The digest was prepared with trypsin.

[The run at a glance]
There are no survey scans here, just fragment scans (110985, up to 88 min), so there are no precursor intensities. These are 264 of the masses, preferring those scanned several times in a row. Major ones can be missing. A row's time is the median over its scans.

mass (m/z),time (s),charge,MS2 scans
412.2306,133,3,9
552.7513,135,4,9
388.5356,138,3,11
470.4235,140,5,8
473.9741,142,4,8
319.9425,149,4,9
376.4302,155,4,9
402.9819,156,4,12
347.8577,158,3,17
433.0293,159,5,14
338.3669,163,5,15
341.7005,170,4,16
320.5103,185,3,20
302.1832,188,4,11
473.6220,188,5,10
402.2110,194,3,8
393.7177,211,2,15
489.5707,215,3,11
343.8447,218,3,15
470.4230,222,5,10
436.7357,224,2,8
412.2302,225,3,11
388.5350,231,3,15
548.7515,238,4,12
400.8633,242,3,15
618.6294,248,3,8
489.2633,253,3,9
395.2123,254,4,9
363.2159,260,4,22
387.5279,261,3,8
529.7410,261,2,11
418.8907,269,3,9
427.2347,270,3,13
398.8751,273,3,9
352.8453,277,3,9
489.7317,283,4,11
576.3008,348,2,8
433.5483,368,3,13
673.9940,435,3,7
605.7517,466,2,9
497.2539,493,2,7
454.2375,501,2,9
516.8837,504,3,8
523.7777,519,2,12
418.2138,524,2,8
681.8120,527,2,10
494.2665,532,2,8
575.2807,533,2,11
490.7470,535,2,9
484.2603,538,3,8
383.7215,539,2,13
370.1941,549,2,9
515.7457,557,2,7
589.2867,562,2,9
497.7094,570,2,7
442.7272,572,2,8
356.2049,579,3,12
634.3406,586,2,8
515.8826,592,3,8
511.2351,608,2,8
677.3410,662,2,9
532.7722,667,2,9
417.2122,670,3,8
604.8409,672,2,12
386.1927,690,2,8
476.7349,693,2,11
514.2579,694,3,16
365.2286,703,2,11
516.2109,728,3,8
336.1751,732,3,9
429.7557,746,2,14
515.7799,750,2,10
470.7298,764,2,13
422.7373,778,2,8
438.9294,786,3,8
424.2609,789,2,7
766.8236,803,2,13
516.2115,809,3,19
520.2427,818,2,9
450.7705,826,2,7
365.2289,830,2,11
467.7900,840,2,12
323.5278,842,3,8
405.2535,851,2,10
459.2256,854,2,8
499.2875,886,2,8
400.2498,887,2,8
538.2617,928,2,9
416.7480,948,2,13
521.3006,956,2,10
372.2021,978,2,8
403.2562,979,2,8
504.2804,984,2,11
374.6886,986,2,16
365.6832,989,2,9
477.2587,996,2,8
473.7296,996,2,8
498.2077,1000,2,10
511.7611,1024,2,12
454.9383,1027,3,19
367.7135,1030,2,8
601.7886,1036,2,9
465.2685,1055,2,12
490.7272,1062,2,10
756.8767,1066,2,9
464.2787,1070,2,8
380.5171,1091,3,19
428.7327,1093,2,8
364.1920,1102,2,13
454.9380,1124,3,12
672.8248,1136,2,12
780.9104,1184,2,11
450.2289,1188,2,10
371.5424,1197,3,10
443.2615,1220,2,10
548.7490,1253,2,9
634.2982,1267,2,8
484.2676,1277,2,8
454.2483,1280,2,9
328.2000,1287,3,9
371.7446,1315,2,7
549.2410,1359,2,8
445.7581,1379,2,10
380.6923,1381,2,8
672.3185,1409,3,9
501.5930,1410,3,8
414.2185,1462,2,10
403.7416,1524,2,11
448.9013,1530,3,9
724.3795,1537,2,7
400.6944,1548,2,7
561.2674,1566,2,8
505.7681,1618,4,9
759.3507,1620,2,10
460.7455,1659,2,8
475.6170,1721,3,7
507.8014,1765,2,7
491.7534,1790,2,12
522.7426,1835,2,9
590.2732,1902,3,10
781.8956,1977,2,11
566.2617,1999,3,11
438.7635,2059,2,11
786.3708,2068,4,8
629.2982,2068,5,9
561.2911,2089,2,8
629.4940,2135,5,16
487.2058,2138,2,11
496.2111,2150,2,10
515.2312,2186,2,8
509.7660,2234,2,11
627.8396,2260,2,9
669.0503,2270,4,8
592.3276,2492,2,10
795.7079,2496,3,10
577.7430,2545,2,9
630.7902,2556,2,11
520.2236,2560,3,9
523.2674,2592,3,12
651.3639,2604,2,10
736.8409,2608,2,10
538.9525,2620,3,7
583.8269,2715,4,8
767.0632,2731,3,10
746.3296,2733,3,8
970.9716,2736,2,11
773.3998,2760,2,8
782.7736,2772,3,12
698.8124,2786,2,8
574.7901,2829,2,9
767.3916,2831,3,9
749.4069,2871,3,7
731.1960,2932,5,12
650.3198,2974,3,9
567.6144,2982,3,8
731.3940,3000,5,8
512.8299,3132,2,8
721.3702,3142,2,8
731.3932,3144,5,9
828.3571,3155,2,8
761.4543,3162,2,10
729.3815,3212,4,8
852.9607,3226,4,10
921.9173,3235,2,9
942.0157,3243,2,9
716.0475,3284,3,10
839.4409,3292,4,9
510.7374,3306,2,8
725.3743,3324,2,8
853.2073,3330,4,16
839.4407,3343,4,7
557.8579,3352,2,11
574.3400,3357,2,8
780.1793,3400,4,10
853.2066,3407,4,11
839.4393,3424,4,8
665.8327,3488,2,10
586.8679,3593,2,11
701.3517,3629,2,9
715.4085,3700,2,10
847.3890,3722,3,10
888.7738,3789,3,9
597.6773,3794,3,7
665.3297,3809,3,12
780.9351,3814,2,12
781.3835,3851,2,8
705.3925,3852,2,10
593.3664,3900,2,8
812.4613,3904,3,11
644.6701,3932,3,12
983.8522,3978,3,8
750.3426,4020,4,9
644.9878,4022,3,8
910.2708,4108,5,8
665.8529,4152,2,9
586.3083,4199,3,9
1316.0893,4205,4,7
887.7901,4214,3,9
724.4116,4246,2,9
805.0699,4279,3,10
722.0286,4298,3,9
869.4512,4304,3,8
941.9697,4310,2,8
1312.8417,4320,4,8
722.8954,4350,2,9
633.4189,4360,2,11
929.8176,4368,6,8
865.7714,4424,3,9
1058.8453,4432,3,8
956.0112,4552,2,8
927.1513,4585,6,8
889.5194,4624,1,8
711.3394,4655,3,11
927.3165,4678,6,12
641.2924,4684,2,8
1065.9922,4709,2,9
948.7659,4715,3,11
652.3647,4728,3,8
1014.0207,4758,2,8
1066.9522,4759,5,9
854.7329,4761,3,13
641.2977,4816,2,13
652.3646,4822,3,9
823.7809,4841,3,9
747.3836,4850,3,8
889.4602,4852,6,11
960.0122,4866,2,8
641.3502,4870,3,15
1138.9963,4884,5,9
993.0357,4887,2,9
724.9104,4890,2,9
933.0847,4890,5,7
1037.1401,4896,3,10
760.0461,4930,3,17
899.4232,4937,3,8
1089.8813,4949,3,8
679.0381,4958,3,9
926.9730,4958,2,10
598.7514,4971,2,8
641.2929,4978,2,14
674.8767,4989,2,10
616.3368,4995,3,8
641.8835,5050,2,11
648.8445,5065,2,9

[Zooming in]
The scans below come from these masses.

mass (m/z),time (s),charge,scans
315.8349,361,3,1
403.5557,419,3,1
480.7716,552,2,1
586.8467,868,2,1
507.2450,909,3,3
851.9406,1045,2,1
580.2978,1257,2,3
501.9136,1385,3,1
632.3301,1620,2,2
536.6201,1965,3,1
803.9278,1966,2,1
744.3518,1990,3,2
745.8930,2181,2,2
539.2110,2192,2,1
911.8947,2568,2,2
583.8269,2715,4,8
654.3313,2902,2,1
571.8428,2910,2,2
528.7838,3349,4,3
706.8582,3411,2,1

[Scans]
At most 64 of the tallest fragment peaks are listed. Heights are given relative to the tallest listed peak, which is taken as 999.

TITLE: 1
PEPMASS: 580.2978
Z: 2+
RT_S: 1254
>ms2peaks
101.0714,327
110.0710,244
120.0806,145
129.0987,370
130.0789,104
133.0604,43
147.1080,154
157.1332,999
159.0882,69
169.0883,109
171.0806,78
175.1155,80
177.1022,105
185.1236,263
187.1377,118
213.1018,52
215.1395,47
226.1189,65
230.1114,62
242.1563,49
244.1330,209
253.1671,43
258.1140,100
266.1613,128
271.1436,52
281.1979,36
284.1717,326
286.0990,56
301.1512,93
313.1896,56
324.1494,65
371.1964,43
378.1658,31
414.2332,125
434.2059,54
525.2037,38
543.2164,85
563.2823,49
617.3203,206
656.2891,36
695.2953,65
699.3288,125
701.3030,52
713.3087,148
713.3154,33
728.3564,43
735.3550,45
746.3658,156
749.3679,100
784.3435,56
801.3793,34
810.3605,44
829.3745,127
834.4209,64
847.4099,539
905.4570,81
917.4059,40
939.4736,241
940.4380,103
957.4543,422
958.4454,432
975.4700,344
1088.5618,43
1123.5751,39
Peak labels: Imm-Q at 101.0714 | Imm-H at 110.0710 | Imm-F at 120.0806 | a2 at 157.1332 | y2-H2O at 266.1613 | y2 at 284.1717 | b3 at 313.1896 | int TEF at 378.1658 | b4 at 414.2332 | y4 at 617.3203 | y5-H2O at 728.3564 | y5 at 746.3658 | y6 at 847.4099 | y7-H2O at 957.4543 | y7-NH3 at 958.4454 | y7 at 975.4700 | y8 at 1088.5618
Possible identities: {"AIQTEFWHK": "99%"}

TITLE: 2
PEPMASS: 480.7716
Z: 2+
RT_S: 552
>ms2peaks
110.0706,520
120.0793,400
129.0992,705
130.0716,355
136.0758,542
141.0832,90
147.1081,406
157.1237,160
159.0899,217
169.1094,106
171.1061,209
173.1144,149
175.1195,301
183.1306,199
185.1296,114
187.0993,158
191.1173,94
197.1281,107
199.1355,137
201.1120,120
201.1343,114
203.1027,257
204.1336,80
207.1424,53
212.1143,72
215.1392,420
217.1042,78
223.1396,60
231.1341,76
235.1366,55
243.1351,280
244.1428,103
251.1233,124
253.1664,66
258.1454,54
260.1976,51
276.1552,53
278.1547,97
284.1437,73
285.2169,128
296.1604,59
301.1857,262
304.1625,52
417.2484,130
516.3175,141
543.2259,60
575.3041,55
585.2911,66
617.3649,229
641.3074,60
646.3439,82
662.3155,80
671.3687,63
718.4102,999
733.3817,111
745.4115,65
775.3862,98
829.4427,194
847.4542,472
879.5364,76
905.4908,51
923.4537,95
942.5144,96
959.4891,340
Peak labels: y1 at 175.1195 | a2 at 215.1392 | b2 at 243.1351 | y2 at 304.1625 | y3 at 417.2484 | y4 at 516.3175 | y5 at 617.3649 | y6 at 718.4102 | y7-H2O at 829.4427 | y7 at 847.4542
Possible identities: {"IETTVIER": "99%"}

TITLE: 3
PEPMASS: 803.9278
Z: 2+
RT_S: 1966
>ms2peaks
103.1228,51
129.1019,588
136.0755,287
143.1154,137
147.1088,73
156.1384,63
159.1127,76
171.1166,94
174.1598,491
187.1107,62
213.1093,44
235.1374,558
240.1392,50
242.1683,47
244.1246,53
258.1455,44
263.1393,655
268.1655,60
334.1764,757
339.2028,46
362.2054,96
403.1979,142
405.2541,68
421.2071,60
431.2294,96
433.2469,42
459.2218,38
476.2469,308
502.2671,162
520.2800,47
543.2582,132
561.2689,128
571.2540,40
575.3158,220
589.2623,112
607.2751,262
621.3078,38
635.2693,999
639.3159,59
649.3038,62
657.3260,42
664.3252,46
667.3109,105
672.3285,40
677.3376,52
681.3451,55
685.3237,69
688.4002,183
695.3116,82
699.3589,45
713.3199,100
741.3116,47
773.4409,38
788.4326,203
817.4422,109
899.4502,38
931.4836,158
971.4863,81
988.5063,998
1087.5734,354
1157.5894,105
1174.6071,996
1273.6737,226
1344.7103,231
Peak labels: y1-H2O at 129.1019 | Imm-Y at 136.0755 | y3-NH3 at 258.1455 | b2 at 263.1393 | b3 at 334.1764 | y4 at 362.2054 | int YAVS at 421.2071 | b4 at 433.2469 | y5-NH3 at 459.2218 | y5 at 476.2469 | b5-H2O at 502.2671 | b5 at 520.2800 | y6 at 575.3158 | y7 at 688.4002 | y8 at 817.4422 | y9 at 931.4836 | y10-NH3 at 971.4863 | y10 at 988.5063 | y11 at 1087.5734 | y12-NH3 at 1157.5894 | y12 at 1174.6071 | y13 at 1273.6737 | y14 at 1344.7103
Possible identities: {"VYAVSVGNELVNSGAK": "99%"}

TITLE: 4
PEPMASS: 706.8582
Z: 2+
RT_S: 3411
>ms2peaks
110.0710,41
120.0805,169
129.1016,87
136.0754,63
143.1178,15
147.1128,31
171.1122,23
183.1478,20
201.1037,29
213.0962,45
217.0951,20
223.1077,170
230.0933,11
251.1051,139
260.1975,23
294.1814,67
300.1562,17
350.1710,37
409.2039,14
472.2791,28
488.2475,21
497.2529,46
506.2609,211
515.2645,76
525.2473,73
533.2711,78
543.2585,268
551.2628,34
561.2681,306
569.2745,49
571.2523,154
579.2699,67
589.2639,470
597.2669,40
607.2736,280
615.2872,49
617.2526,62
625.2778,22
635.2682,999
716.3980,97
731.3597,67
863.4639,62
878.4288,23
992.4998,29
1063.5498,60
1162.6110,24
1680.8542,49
Peak labels: Imm-F at 120.0805 | y1-H2O at 129.1016 | Imm-Y at 136.0754 | y1 at 147.1128 | a2 at 223.1077 | b2 at 251.1051 | y2 at 294.1814 | int VAE at 300.1562 | b3 at 350.1710 | y3 at 409.2039 | y4-H2O at 488.2475 | y4 at 506.2609 | y6 at 716.3980 | y7 at 863.4639 | y8 at 992.4998 | y9 at 1063.5498 | y10 at 1162.6110
Possible identities: {"SYVAEFPIPDFK": "99%"}

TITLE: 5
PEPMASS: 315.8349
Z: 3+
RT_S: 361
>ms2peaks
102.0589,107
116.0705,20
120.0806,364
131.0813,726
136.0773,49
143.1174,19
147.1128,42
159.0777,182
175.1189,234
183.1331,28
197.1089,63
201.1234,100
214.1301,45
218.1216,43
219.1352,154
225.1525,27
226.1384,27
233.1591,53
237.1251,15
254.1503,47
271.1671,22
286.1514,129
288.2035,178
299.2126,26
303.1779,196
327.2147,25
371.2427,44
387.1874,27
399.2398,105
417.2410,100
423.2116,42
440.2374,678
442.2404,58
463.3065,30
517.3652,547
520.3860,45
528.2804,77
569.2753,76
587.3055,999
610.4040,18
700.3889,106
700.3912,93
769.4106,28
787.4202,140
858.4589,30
Peak labels: Imm-F at 120.0806 | a2 at 131.0813 | b2 at 159.0777 | y1 at 175.1189 | int SL at 201.1234 | y2-NH3 at 286.1514 | y2 at 303.1779 | y3-NH3 at 423.2116 | y3 at 440.2374 | y4 at 587.3055 | y5 at 700.3889 | y6-H2O at 769.4106 | y6 at 787.4202 | y7 at 858.4589
Possible identities: {"SASLFHQR": "99%"}

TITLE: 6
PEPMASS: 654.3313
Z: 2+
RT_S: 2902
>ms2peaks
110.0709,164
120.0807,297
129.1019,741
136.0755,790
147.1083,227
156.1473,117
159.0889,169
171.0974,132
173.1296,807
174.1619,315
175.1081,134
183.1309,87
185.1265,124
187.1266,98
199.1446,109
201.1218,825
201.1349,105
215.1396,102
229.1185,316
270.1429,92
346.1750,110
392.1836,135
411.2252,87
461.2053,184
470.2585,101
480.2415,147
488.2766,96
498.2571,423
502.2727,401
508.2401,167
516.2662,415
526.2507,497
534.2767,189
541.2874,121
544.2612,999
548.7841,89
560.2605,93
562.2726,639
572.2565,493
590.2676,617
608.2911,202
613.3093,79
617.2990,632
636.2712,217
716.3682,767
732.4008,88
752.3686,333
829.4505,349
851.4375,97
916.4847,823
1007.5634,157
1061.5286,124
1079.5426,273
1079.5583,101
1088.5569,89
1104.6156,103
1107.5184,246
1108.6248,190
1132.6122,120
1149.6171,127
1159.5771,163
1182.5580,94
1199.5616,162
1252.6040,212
Peak labels: Imm-Y at 136.0755 | a2 at 201.1218 | b2 at 229.1185 | b3 at 392.1836 | b4-H2O at 461.2053 | y5 at 502.2727 | y6 at 617.2990 | y7 at 716.3682 | y8 at 829.4505 | y9 at 916.4847 | y10-H2O at 1061.5286 | y10 at 1079.5426
Possible identities: {"DLYSLVDAANAR": "99%"}

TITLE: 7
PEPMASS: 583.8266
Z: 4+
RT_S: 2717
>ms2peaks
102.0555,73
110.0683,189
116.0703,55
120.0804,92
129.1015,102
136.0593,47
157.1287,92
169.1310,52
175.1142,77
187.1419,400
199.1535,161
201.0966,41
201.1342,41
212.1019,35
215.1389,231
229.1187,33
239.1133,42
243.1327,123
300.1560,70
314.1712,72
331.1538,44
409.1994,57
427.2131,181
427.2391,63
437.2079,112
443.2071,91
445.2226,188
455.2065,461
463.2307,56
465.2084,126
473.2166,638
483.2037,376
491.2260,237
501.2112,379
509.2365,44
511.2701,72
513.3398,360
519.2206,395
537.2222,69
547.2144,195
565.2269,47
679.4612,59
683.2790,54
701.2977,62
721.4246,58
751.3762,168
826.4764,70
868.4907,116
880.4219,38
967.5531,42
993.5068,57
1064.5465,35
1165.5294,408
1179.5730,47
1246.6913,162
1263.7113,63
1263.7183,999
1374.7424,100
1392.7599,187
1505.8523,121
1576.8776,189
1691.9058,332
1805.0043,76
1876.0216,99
Peak labels: Imm-E at 102.0555 | a2 at 187.1419 | b2 at 215.1389 | int AID at 300.1560 | int LEA at 314.1712 | y7 at 826.4764 | y11-NH3 at 1246.6913 | y11 at 1263.7183 | y12-H2O at 1374.7424 | y12 at 1392.7599 | y13 at 1505.8523 | y14 at 1576.8776 | y15 at 1691.9058 | y16 at 1805.0043 | y17 at 1876.0216
Possible identities: {"TLLEAIDAIEPPSRPTDKPLR": "90%"}

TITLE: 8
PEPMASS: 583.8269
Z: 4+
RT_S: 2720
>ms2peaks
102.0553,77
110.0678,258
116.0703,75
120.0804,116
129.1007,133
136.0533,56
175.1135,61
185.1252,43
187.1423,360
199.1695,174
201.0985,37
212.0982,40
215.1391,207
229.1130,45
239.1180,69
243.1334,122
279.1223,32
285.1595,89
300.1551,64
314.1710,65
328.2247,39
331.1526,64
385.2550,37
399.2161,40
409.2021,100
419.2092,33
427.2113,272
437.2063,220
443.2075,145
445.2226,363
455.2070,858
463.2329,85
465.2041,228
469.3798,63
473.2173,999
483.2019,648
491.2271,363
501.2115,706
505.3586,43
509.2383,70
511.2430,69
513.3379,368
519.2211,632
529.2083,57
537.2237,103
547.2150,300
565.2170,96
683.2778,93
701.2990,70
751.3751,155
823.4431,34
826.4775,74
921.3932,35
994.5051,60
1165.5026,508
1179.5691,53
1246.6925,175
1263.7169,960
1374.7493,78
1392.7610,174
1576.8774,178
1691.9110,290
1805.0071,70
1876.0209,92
Same precursor as scan 7 and at about the same time. Recurring here: that scan's b2, y7, y11, y12, y14, y15, y16 and y17.
Peak labels: Imm-E at 102.0553 | a2 at 187.1423 | b2 at 215.1391 | int AID at 300.1551 | int LEA at 314.1710 | b3 at 328.2247 | y3 at 385.2550 | y7 at 826.4775 | y11-NH3 at 1246.6925 | y11 at 1263.7169 | y12-H2O at 1374.7493 | y12 at 1392.7610 | y14 at 1576.8774 | y15 at 1691.9110 | y16 at 1805.0071 | y17 at 1876.0209
Possible identities: {"TLLEAIDAIEPPSRPTDKPLR": "99%"}

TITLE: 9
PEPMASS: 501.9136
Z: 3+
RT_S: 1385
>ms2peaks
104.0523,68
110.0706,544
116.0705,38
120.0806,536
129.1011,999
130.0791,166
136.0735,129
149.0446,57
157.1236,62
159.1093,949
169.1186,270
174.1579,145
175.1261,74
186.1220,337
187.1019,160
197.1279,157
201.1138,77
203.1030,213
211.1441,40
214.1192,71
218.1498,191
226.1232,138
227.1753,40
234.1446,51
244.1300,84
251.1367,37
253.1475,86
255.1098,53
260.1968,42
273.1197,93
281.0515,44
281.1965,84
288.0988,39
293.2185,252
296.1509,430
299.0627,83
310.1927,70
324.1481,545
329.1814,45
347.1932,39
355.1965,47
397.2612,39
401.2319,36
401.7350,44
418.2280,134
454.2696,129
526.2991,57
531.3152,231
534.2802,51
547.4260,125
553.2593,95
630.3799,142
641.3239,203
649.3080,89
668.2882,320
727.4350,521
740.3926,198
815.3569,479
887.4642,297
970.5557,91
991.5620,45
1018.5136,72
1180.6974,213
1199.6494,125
Peak labels: Imm-M at 104.0523 | Imm-H at 110.0706 | Imm-F at 120.0806 | y1-H2O at 129.1011 | a2 at 186.1220 | b2 at 214.1192 | int GNT-H2O at 255.1098 | y2 at 260.1968 | int GNT at 273.1197 | y3 at 397.2612 | y4 at 526.2991 | y5 at 641.3239 | y6 at 740.3926 | y7 at 887.4642 | y8 at 1018.5136
Possible identities: {"NVGNTMFVDEHLK": "99%"}

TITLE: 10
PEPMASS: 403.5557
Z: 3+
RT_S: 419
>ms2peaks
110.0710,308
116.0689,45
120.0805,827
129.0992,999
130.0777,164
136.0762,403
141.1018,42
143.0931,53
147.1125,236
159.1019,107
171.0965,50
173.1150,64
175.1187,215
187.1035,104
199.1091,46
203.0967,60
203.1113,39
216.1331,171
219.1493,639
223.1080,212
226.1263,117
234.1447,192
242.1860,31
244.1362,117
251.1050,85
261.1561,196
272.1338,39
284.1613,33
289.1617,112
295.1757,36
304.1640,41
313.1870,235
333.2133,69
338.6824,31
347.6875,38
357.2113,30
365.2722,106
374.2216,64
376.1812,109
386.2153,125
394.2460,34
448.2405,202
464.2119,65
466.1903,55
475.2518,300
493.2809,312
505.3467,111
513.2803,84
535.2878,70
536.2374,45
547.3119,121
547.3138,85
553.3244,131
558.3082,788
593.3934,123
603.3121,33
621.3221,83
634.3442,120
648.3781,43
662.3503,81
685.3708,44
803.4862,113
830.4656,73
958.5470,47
Peak labels: Imm-Y at 136.0762 | y1 at 147.1125 | y2-H2O at 216.1331 | a2 at 223.1080 | y2 at 234.1447 | b2 at 251.1050 | int PVS at 284.1613 | y3 at 333.2133 | y4 at 448.2405 | y5 at 547.3119 | y6 at 634.3442 | b6 at 662.3503 | y8 at 830.4656 | y9 at 958.5470
Possible identities: {"SYKPVSVDVSK": "99%"}

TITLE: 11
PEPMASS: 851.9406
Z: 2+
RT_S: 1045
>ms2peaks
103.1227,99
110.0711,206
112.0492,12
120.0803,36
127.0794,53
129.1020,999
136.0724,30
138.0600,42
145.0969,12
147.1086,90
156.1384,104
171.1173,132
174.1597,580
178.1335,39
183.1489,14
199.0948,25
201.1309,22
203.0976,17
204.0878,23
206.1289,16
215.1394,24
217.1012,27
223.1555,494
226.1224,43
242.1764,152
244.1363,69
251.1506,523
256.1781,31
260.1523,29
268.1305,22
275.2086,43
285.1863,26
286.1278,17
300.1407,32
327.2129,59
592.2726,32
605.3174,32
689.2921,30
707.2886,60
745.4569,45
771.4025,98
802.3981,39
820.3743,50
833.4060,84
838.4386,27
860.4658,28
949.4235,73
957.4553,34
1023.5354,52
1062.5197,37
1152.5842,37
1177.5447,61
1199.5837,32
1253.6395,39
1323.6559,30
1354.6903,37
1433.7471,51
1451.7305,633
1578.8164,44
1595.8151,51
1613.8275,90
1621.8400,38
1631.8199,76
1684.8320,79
Peak labels: Imm-H at 110.0711 | y1-H2O at 129.1020 | a2 at 223.1555 | b2 at 251.1506 | y2 at 275.2086 | int PTTEYD at 707.2886 | y6 at 745.4569 | y7 at 860.4658 | y8 at 1023.5354 | y9 at 1152.5842 | y10 at 1253.6395 | y11 at 1354.6903 | y12 at 1451.7305
Possible identities: {"HLPTTEYDIEIDKK picked at isotope +1": "99%"}

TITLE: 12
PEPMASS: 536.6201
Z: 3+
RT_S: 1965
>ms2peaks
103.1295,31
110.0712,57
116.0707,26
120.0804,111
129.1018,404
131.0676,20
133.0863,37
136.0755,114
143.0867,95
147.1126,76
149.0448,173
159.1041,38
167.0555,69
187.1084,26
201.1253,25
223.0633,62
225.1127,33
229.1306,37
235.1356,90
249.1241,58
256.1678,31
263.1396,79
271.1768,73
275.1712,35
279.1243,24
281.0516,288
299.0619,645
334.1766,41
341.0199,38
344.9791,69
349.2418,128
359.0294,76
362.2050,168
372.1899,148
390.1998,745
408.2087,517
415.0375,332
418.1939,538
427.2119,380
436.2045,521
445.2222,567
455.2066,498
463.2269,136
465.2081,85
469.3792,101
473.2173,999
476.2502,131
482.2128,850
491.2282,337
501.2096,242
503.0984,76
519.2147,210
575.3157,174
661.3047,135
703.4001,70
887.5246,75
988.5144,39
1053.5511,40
Peak labels: y1-H2O at 129.1018 | Imm-Y at 136.0755 | y1 at 147.1126 | y2-NH3 at 201.1253 | b2 at 263.1396 | y3 at 275.1712 | b3 at 334.1766 | y4 at 362.2050 | y5 at 476.2502 | y6 at 575.3157 | y10 at 988.5144
Possible identities: {"VYAVSVGNELVNSGAK picked at isotope +1": "90%"}

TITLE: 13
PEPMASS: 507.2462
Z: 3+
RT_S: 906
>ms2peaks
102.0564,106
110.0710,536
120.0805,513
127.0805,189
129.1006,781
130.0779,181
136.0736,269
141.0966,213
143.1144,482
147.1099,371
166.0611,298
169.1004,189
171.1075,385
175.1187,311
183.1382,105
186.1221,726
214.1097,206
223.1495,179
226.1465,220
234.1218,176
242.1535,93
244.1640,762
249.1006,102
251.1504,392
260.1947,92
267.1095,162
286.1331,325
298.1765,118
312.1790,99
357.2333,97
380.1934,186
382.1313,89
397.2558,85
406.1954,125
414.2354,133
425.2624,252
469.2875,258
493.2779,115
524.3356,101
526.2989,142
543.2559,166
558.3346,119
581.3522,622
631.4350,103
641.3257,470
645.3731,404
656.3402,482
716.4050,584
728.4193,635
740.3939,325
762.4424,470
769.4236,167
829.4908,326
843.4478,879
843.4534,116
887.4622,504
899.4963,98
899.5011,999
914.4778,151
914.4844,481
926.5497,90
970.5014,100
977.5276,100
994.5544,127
Relative to scan 9, the neutral mass is about 16.00 Da heavier. The peaks in common include that scan's y2, y3, y4, y5, y6 and y7.
Peak labels: Imm-E at 102.0564 | Imm-H at 110.0710 | Imm-F at 120.0805 | y1-H2O at 129.1006 | a2 at 186.1221 | y2 at 260.1947 | int EHL at 380.1934 | y3 at 397.2558 | y4 at 526.2989 | y5 at 641.3257 | y6 at 740.3939 | y7 at 887.4622 | y8-CH4SO at 970.5014
Possible identities: {"NVGNTM[Oxidation]FVDEHLK": "98%"}

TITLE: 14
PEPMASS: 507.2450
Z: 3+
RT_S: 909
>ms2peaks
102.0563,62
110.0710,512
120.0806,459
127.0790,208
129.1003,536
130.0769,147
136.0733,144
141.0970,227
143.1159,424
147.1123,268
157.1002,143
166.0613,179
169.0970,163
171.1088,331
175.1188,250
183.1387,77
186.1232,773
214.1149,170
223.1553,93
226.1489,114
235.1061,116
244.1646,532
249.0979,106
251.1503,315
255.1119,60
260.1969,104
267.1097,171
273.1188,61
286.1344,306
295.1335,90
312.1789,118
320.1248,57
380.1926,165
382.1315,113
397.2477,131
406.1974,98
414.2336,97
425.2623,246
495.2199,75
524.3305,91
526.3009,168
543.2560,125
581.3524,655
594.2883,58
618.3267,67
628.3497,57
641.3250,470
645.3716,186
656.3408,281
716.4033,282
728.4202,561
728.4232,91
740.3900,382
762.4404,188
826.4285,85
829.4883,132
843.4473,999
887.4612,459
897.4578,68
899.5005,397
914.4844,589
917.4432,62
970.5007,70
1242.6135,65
The same precursor as scan 13 and at about the same time. The peaks in common include that scan's y2, y4, y5, y6 and y7.
Peak labels: Imm-E at 102.0563 | Imm-H at 110.0710 | Imm-F at 120.0806 | y1 at 147.1123 | a2 at 186.1232 | b2 at 214.1149 | y2 at 260.1969 | int GNT at 273.1188 | int EHL at 380.1926 | int DEHL at 495.2199 | y4 at 526.3009 | y5 at 641.3250 | y6 at 740.3900 | y7 at 887.4612 | y8-CH4SO at 970.5007 | y11-CH4SO at 1242.6135
Possible identities: {"NVGNTM[Oxidation]FVDEHLK": "99%"}

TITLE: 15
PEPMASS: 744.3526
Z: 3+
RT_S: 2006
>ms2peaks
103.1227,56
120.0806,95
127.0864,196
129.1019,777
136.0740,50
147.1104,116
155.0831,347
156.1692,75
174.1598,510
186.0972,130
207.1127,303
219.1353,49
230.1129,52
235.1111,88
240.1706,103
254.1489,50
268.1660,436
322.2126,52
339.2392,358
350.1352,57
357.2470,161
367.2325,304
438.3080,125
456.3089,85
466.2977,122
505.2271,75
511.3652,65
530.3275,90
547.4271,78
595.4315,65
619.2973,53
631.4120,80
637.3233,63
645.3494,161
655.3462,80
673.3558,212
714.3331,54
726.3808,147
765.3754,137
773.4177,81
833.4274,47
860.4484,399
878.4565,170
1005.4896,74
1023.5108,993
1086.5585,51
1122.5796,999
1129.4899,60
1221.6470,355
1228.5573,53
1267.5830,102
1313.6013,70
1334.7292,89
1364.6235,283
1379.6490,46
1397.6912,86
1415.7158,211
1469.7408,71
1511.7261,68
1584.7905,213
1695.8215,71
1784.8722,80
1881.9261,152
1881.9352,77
Peak labels: Imm-F at 120.0806 | y1-H2O at 129.1019 | Imm-Y at 136.0740 | y1 at 147.1104 | a2 at 207.1127 | b2 at 235.1111 | y3-H2O at 339.2392 | b3 at 350.1352 | y3 at 357.2470 | y4-H2O at 438.3080 | y10 at 1086.5585 | y13-H2O at 1469.7408 | y14 at 1584.7905 | y15-H2O at 1695.8215 | y16 at 1784.8722 | y17 at 1881.9261
Possible identities: {"SFDPAEPTYHDETVADVPLK": "90%"}
Likely also present: GPLVVYSQDNGLVK, 2+, precursor 744.90. Ions: b2 at 155.0831 | b3 at 268.1660 | b4 at 367.2325 | y5 at 530.3275 | y7 at 773.4177 | y8 at 860.4484 | y9 at 1023.5108 | y10 at 1122.5796 | y11 at 1221.6470 | y12 at 1334.7292

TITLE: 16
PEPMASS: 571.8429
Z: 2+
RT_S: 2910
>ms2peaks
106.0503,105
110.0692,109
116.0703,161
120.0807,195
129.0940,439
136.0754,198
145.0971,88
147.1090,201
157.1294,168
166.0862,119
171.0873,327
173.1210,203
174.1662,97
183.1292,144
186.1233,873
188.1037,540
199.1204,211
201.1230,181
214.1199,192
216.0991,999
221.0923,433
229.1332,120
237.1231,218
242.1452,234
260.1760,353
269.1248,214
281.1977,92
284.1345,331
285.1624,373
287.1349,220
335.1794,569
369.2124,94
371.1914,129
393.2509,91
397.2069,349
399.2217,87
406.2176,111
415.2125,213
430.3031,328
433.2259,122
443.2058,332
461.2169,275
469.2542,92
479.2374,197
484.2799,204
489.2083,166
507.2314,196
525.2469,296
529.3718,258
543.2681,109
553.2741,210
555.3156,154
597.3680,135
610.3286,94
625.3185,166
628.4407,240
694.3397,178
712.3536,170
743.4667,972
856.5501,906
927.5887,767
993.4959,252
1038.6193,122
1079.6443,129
Peak labels: a2 at 188.1037 | b2 at 216.0991 | b3-H2O at 269.1248 | b3 at 287.1349 | int DVVG at 371.1914 | int AIDV at 399.2217 | y4 at 430.3031 | y5 at 529.3718 | y6 at 628.4407 | y7 at 743.4667 | y8 at 856.5501 | y9 at 927.5887
Possible identities: {"NTAIDVVGILK": "99%"}

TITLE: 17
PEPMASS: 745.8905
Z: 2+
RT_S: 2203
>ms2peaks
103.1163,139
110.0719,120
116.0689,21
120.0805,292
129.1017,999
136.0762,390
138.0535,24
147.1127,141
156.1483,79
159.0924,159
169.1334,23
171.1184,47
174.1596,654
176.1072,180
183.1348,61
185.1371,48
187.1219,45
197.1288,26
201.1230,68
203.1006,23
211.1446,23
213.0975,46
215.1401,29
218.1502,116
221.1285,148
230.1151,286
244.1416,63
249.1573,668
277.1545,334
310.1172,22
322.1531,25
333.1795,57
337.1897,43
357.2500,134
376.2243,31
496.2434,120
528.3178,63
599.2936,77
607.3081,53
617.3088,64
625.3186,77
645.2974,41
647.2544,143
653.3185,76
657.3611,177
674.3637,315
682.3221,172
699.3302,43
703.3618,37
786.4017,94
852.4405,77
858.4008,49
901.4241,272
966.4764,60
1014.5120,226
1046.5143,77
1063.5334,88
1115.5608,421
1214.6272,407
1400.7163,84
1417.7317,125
Peak labels: y1-H2O at 129.1017 | Imm-Y at 136.0762 | y1 at 147.1127 | a2 at 249.1573 | b2 at 277.1545 | y3 at 357.2500 | b3 at 376.2243 | y5 at 528.3178 | y6 at 657.3611 | y7 at 786.4017 | y8 at 901.4241 | y9 at 1014.5120 | y10 at 1115.5608 | y11 at 1214.6272
Possible identities: {"YIVTLDEEGNPIK": "99%"}

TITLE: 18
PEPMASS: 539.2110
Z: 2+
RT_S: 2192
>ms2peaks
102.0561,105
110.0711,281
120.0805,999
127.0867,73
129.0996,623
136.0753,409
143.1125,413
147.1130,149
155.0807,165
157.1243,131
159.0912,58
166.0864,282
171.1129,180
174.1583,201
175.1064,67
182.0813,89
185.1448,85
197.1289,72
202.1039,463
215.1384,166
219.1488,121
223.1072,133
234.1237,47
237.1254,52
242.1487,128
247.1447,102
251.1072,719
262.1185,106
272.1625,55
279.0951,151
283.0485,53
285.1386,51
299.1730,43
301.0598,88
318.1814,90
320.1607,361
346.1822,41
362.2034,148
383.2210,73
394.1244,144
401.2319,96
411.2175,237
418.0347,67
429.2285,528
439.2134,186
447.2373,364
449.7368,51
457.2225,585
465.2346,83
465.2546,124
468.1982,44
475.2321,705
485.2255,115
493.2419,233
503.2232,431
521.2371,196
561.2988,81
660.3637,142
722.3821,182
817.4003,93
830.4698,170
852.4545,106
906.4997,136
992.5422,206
Peak labels: Imm-F at 120.0805 | Imm-Y at 136.0753 | y1 at 166.0864 | y2 at 223.1072 | b2 at 279.0951 | y3 at 320.1607 | b3 at 394.1244 | y5-H2O at 503.2232 | y5 at 521.2371
Possible identities: {"DYDYSNPGF": "99%"}

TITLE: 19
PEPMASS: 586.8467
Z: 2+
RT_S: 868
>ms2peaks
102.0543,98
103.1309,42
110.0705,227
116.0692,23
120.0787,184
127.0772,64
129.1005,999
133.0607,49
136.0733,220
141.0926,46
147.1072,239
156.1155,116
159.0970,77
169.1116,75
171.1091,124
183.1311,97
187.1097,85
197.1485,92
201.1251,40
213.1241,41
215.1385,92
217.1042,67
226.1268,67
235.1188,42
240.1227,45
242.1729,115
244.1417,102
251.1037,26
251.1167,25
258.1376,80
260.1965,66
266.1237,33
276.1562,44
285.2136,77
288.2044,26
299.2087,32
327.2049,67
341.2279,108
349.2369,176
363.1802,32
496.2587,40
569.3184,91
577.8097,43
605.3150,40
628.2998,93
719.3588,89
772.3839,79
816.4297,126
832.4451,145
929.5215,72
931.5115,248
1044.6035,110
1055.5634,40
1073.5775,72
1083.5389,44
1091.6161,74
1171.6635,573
Peak labels: Imm-E at 102.0543 | y2 at 276.1562 | y5 at 605.3150 | y6 at 719.3588 | y7 at 832.4451 | y8 at 931.5115 | y9 at 1044.6035
Possible identities: {"KLVINSLEEK": "90%"}

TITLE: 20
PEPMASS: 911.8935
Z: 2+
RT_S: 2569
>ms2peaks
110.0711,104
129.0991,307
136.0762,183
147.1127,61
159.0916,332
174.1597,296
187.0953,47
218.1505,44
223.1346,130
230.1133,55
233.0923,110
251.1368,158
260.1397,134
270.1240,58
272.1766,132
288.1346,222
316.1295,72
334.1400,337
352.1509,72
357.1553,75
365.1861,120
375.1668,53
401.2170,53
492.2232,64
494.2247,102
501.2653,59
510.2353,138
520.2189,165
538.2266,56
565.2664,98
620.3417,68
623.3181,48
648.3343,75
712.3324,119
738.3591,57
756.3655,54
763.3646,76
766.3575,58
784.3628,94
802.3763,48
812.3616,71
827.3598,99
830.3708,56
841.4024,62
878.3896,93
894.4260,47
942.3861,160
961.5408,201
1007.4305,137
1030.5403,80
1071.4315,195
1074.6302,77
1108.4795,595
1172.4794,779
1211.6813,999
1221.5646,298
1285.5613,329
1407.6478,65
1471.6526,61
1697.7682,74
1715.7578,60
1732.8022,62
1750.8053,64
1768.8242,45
Peak labels: Imm-Y at 136.0762 | y1 at 147.1127 | Imm-W at 159.0916 | y2 at 218.1505 | b2-H2O at 233.0923 | b3-H2O at 334.1400 | b3 at 352.1509 | int STW-H2O at 357.1553 | y3 at 365.1861 | int STW at 375.1668 | int TWI at 401.2170 | y4 at 494.2247 | y5-CH4SO at 501.2653 | a4 at 510.2353 | b4-H2O at 520.2189 | b4 at 538.2266 | y5 at 565.2664 | y6-CH4SO at 648.3343 | y6 at 712.3324 | y7-CH4SO at 763.3646 | y7 at 827.3598 | y14^2 at 830.3708 | y8-CH4SO at 878.3896 | y8 at 942.3861 | y9-CH4SO at 1007.4305 | y9 at 1071.4315 | y10-CH4SO at 1108.4795 | y10 at 1172.4794 | y11-CH4SO at 1221.5646 | y11 at 1285.5613 | y12-CH4SO at 1407.6478 | y12 at 1471.6526
Possible identities: {"YSTWITEDDFAEM[Oxidation]AK": "99%"}

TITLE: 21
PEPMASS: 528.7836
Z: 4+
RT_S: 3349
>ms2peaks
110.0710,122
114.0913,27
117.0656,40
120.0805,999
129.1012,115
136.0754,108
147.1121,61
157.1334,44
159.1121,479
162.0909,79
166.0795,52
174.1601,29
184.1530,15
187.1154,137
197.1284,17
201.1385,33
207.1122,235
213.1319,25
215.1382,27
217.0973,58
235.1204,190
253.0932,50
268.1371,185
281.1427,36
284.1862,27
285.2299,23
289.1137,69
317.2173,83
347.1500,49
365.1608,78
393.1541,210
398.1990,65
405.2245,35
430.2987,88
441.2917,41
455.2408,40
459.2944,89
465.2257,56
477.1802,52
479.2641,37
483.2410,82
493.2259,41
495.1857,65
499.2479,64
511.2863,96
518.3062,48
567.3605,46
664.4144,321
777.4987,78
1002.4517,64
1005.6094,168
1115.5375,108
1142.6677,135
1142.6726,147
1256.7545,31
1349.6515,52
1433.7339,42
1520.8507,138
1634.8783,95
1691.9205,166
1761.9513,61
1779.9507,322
Peak labels: Imm-H at 110.0710 | Imm-F at 120.0805 | y1-H2O at 129.1012 | Imm-Y at 136.0754 | y1 at 147.1121 | y3^2 at 159.1121 | int TL-H2O at 197.1284 | a2 at 207.1122 | int TL at 215.1382 | b2-H2O at 217.0973 | int PH at 235.1204 | int HD at 253.0932 | y5^2 at 284.1862 | y3 at 317.2173 | int PHLG at 405.2245 | y4 at 430.2987 | int LHDI at 479.2641 | int DYTL at 493.2259 | int PHLGI at 518.3062 | y5 at 567.3605 | y6 at 664.4144 | y7 at 777.4987 | y9 at 1005.6094 | y10 at 1142.6677 | y14 at 1634.8783 | y15 at 1691.9205
Possible identities: {"FSVSGDYTLHDILPHLGIK": "99%"}

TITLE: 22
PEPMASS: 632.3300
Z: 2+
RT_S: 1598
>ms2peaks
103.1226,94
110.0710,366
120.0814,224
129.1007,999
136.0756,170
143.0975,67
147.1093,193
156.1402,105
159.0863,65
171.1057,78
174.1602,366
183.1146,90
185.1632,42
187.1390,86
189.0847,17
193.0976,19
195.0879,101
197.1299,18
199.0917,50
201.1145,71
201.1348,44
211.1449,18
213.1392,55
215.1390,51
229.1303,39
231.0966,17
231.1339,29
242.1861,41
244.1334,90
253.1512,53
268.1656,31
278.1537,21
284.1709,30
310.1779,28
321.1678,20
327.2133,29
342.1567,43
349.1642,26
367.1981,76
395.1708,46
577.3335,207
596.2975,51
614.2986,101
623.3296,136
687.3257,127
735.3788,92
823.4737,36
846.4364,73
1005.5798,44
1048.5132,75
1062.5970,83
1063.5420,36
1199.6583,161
Peak labels: Imm-H at 110.0710 | Imm-F at 120.0814 | y1-H2O at 129.1007 | Imm-Y at 136.0756 | b2 at 195.0879 | int PLG at 268.1656 | y2 at 310.1779 | y3 at 367.1981 | y5 at 577.3335 | parent-H2O^2 at 623.3296 | b6 at 687.3257 | y7 at 823.4737 | y9-CH4SO at 1005.5798 | y10-CH4SO at 1062.5970
Possible identities: {"HGM[Oxidation]VFVPLGYK": "70%"}

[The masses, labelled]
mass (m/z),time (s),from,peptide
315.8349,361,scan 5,SASLFHQR
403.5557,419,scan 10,SYKPVSVDVSK
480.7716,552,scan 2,IETTVIER
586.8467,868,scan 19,KLVINSLEEK
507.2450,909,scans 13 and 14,NVGNTM[Oxidation]FVDEHLK
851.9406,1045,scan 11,HLPTTEYDIEIDKK picked at isotope +1
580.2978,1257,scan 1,AIQTEFWHK
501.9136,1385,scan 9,NVGNTMFVDEHLK
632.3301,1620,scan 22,HGM[Oxidation]VFVPLGYK (uncertain)
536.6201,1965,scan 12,VYAVSVGNELVNSGAK picked at isotope +1
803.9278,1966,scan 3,VYAVSVGNELVNSGAK
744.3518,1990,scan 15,SFDPAEPTYHDETVADVPLK
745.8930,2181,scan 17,YIVTLDEEGNPIK
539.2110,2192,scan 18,DYDYSNPGF
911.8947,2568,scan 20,YSTWITEDDFAEM[Oxidation]AK
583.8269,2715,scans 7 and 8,TLLEAIDAIEPPSRPTDKPLR
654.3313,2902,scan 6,DLYSLVDAANAR
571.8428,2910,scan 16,NTAIDVVGILK
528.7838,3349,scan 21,FSVSGDYTLHDILPHLGIK
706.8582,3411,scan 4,SYVAEFPIPDFK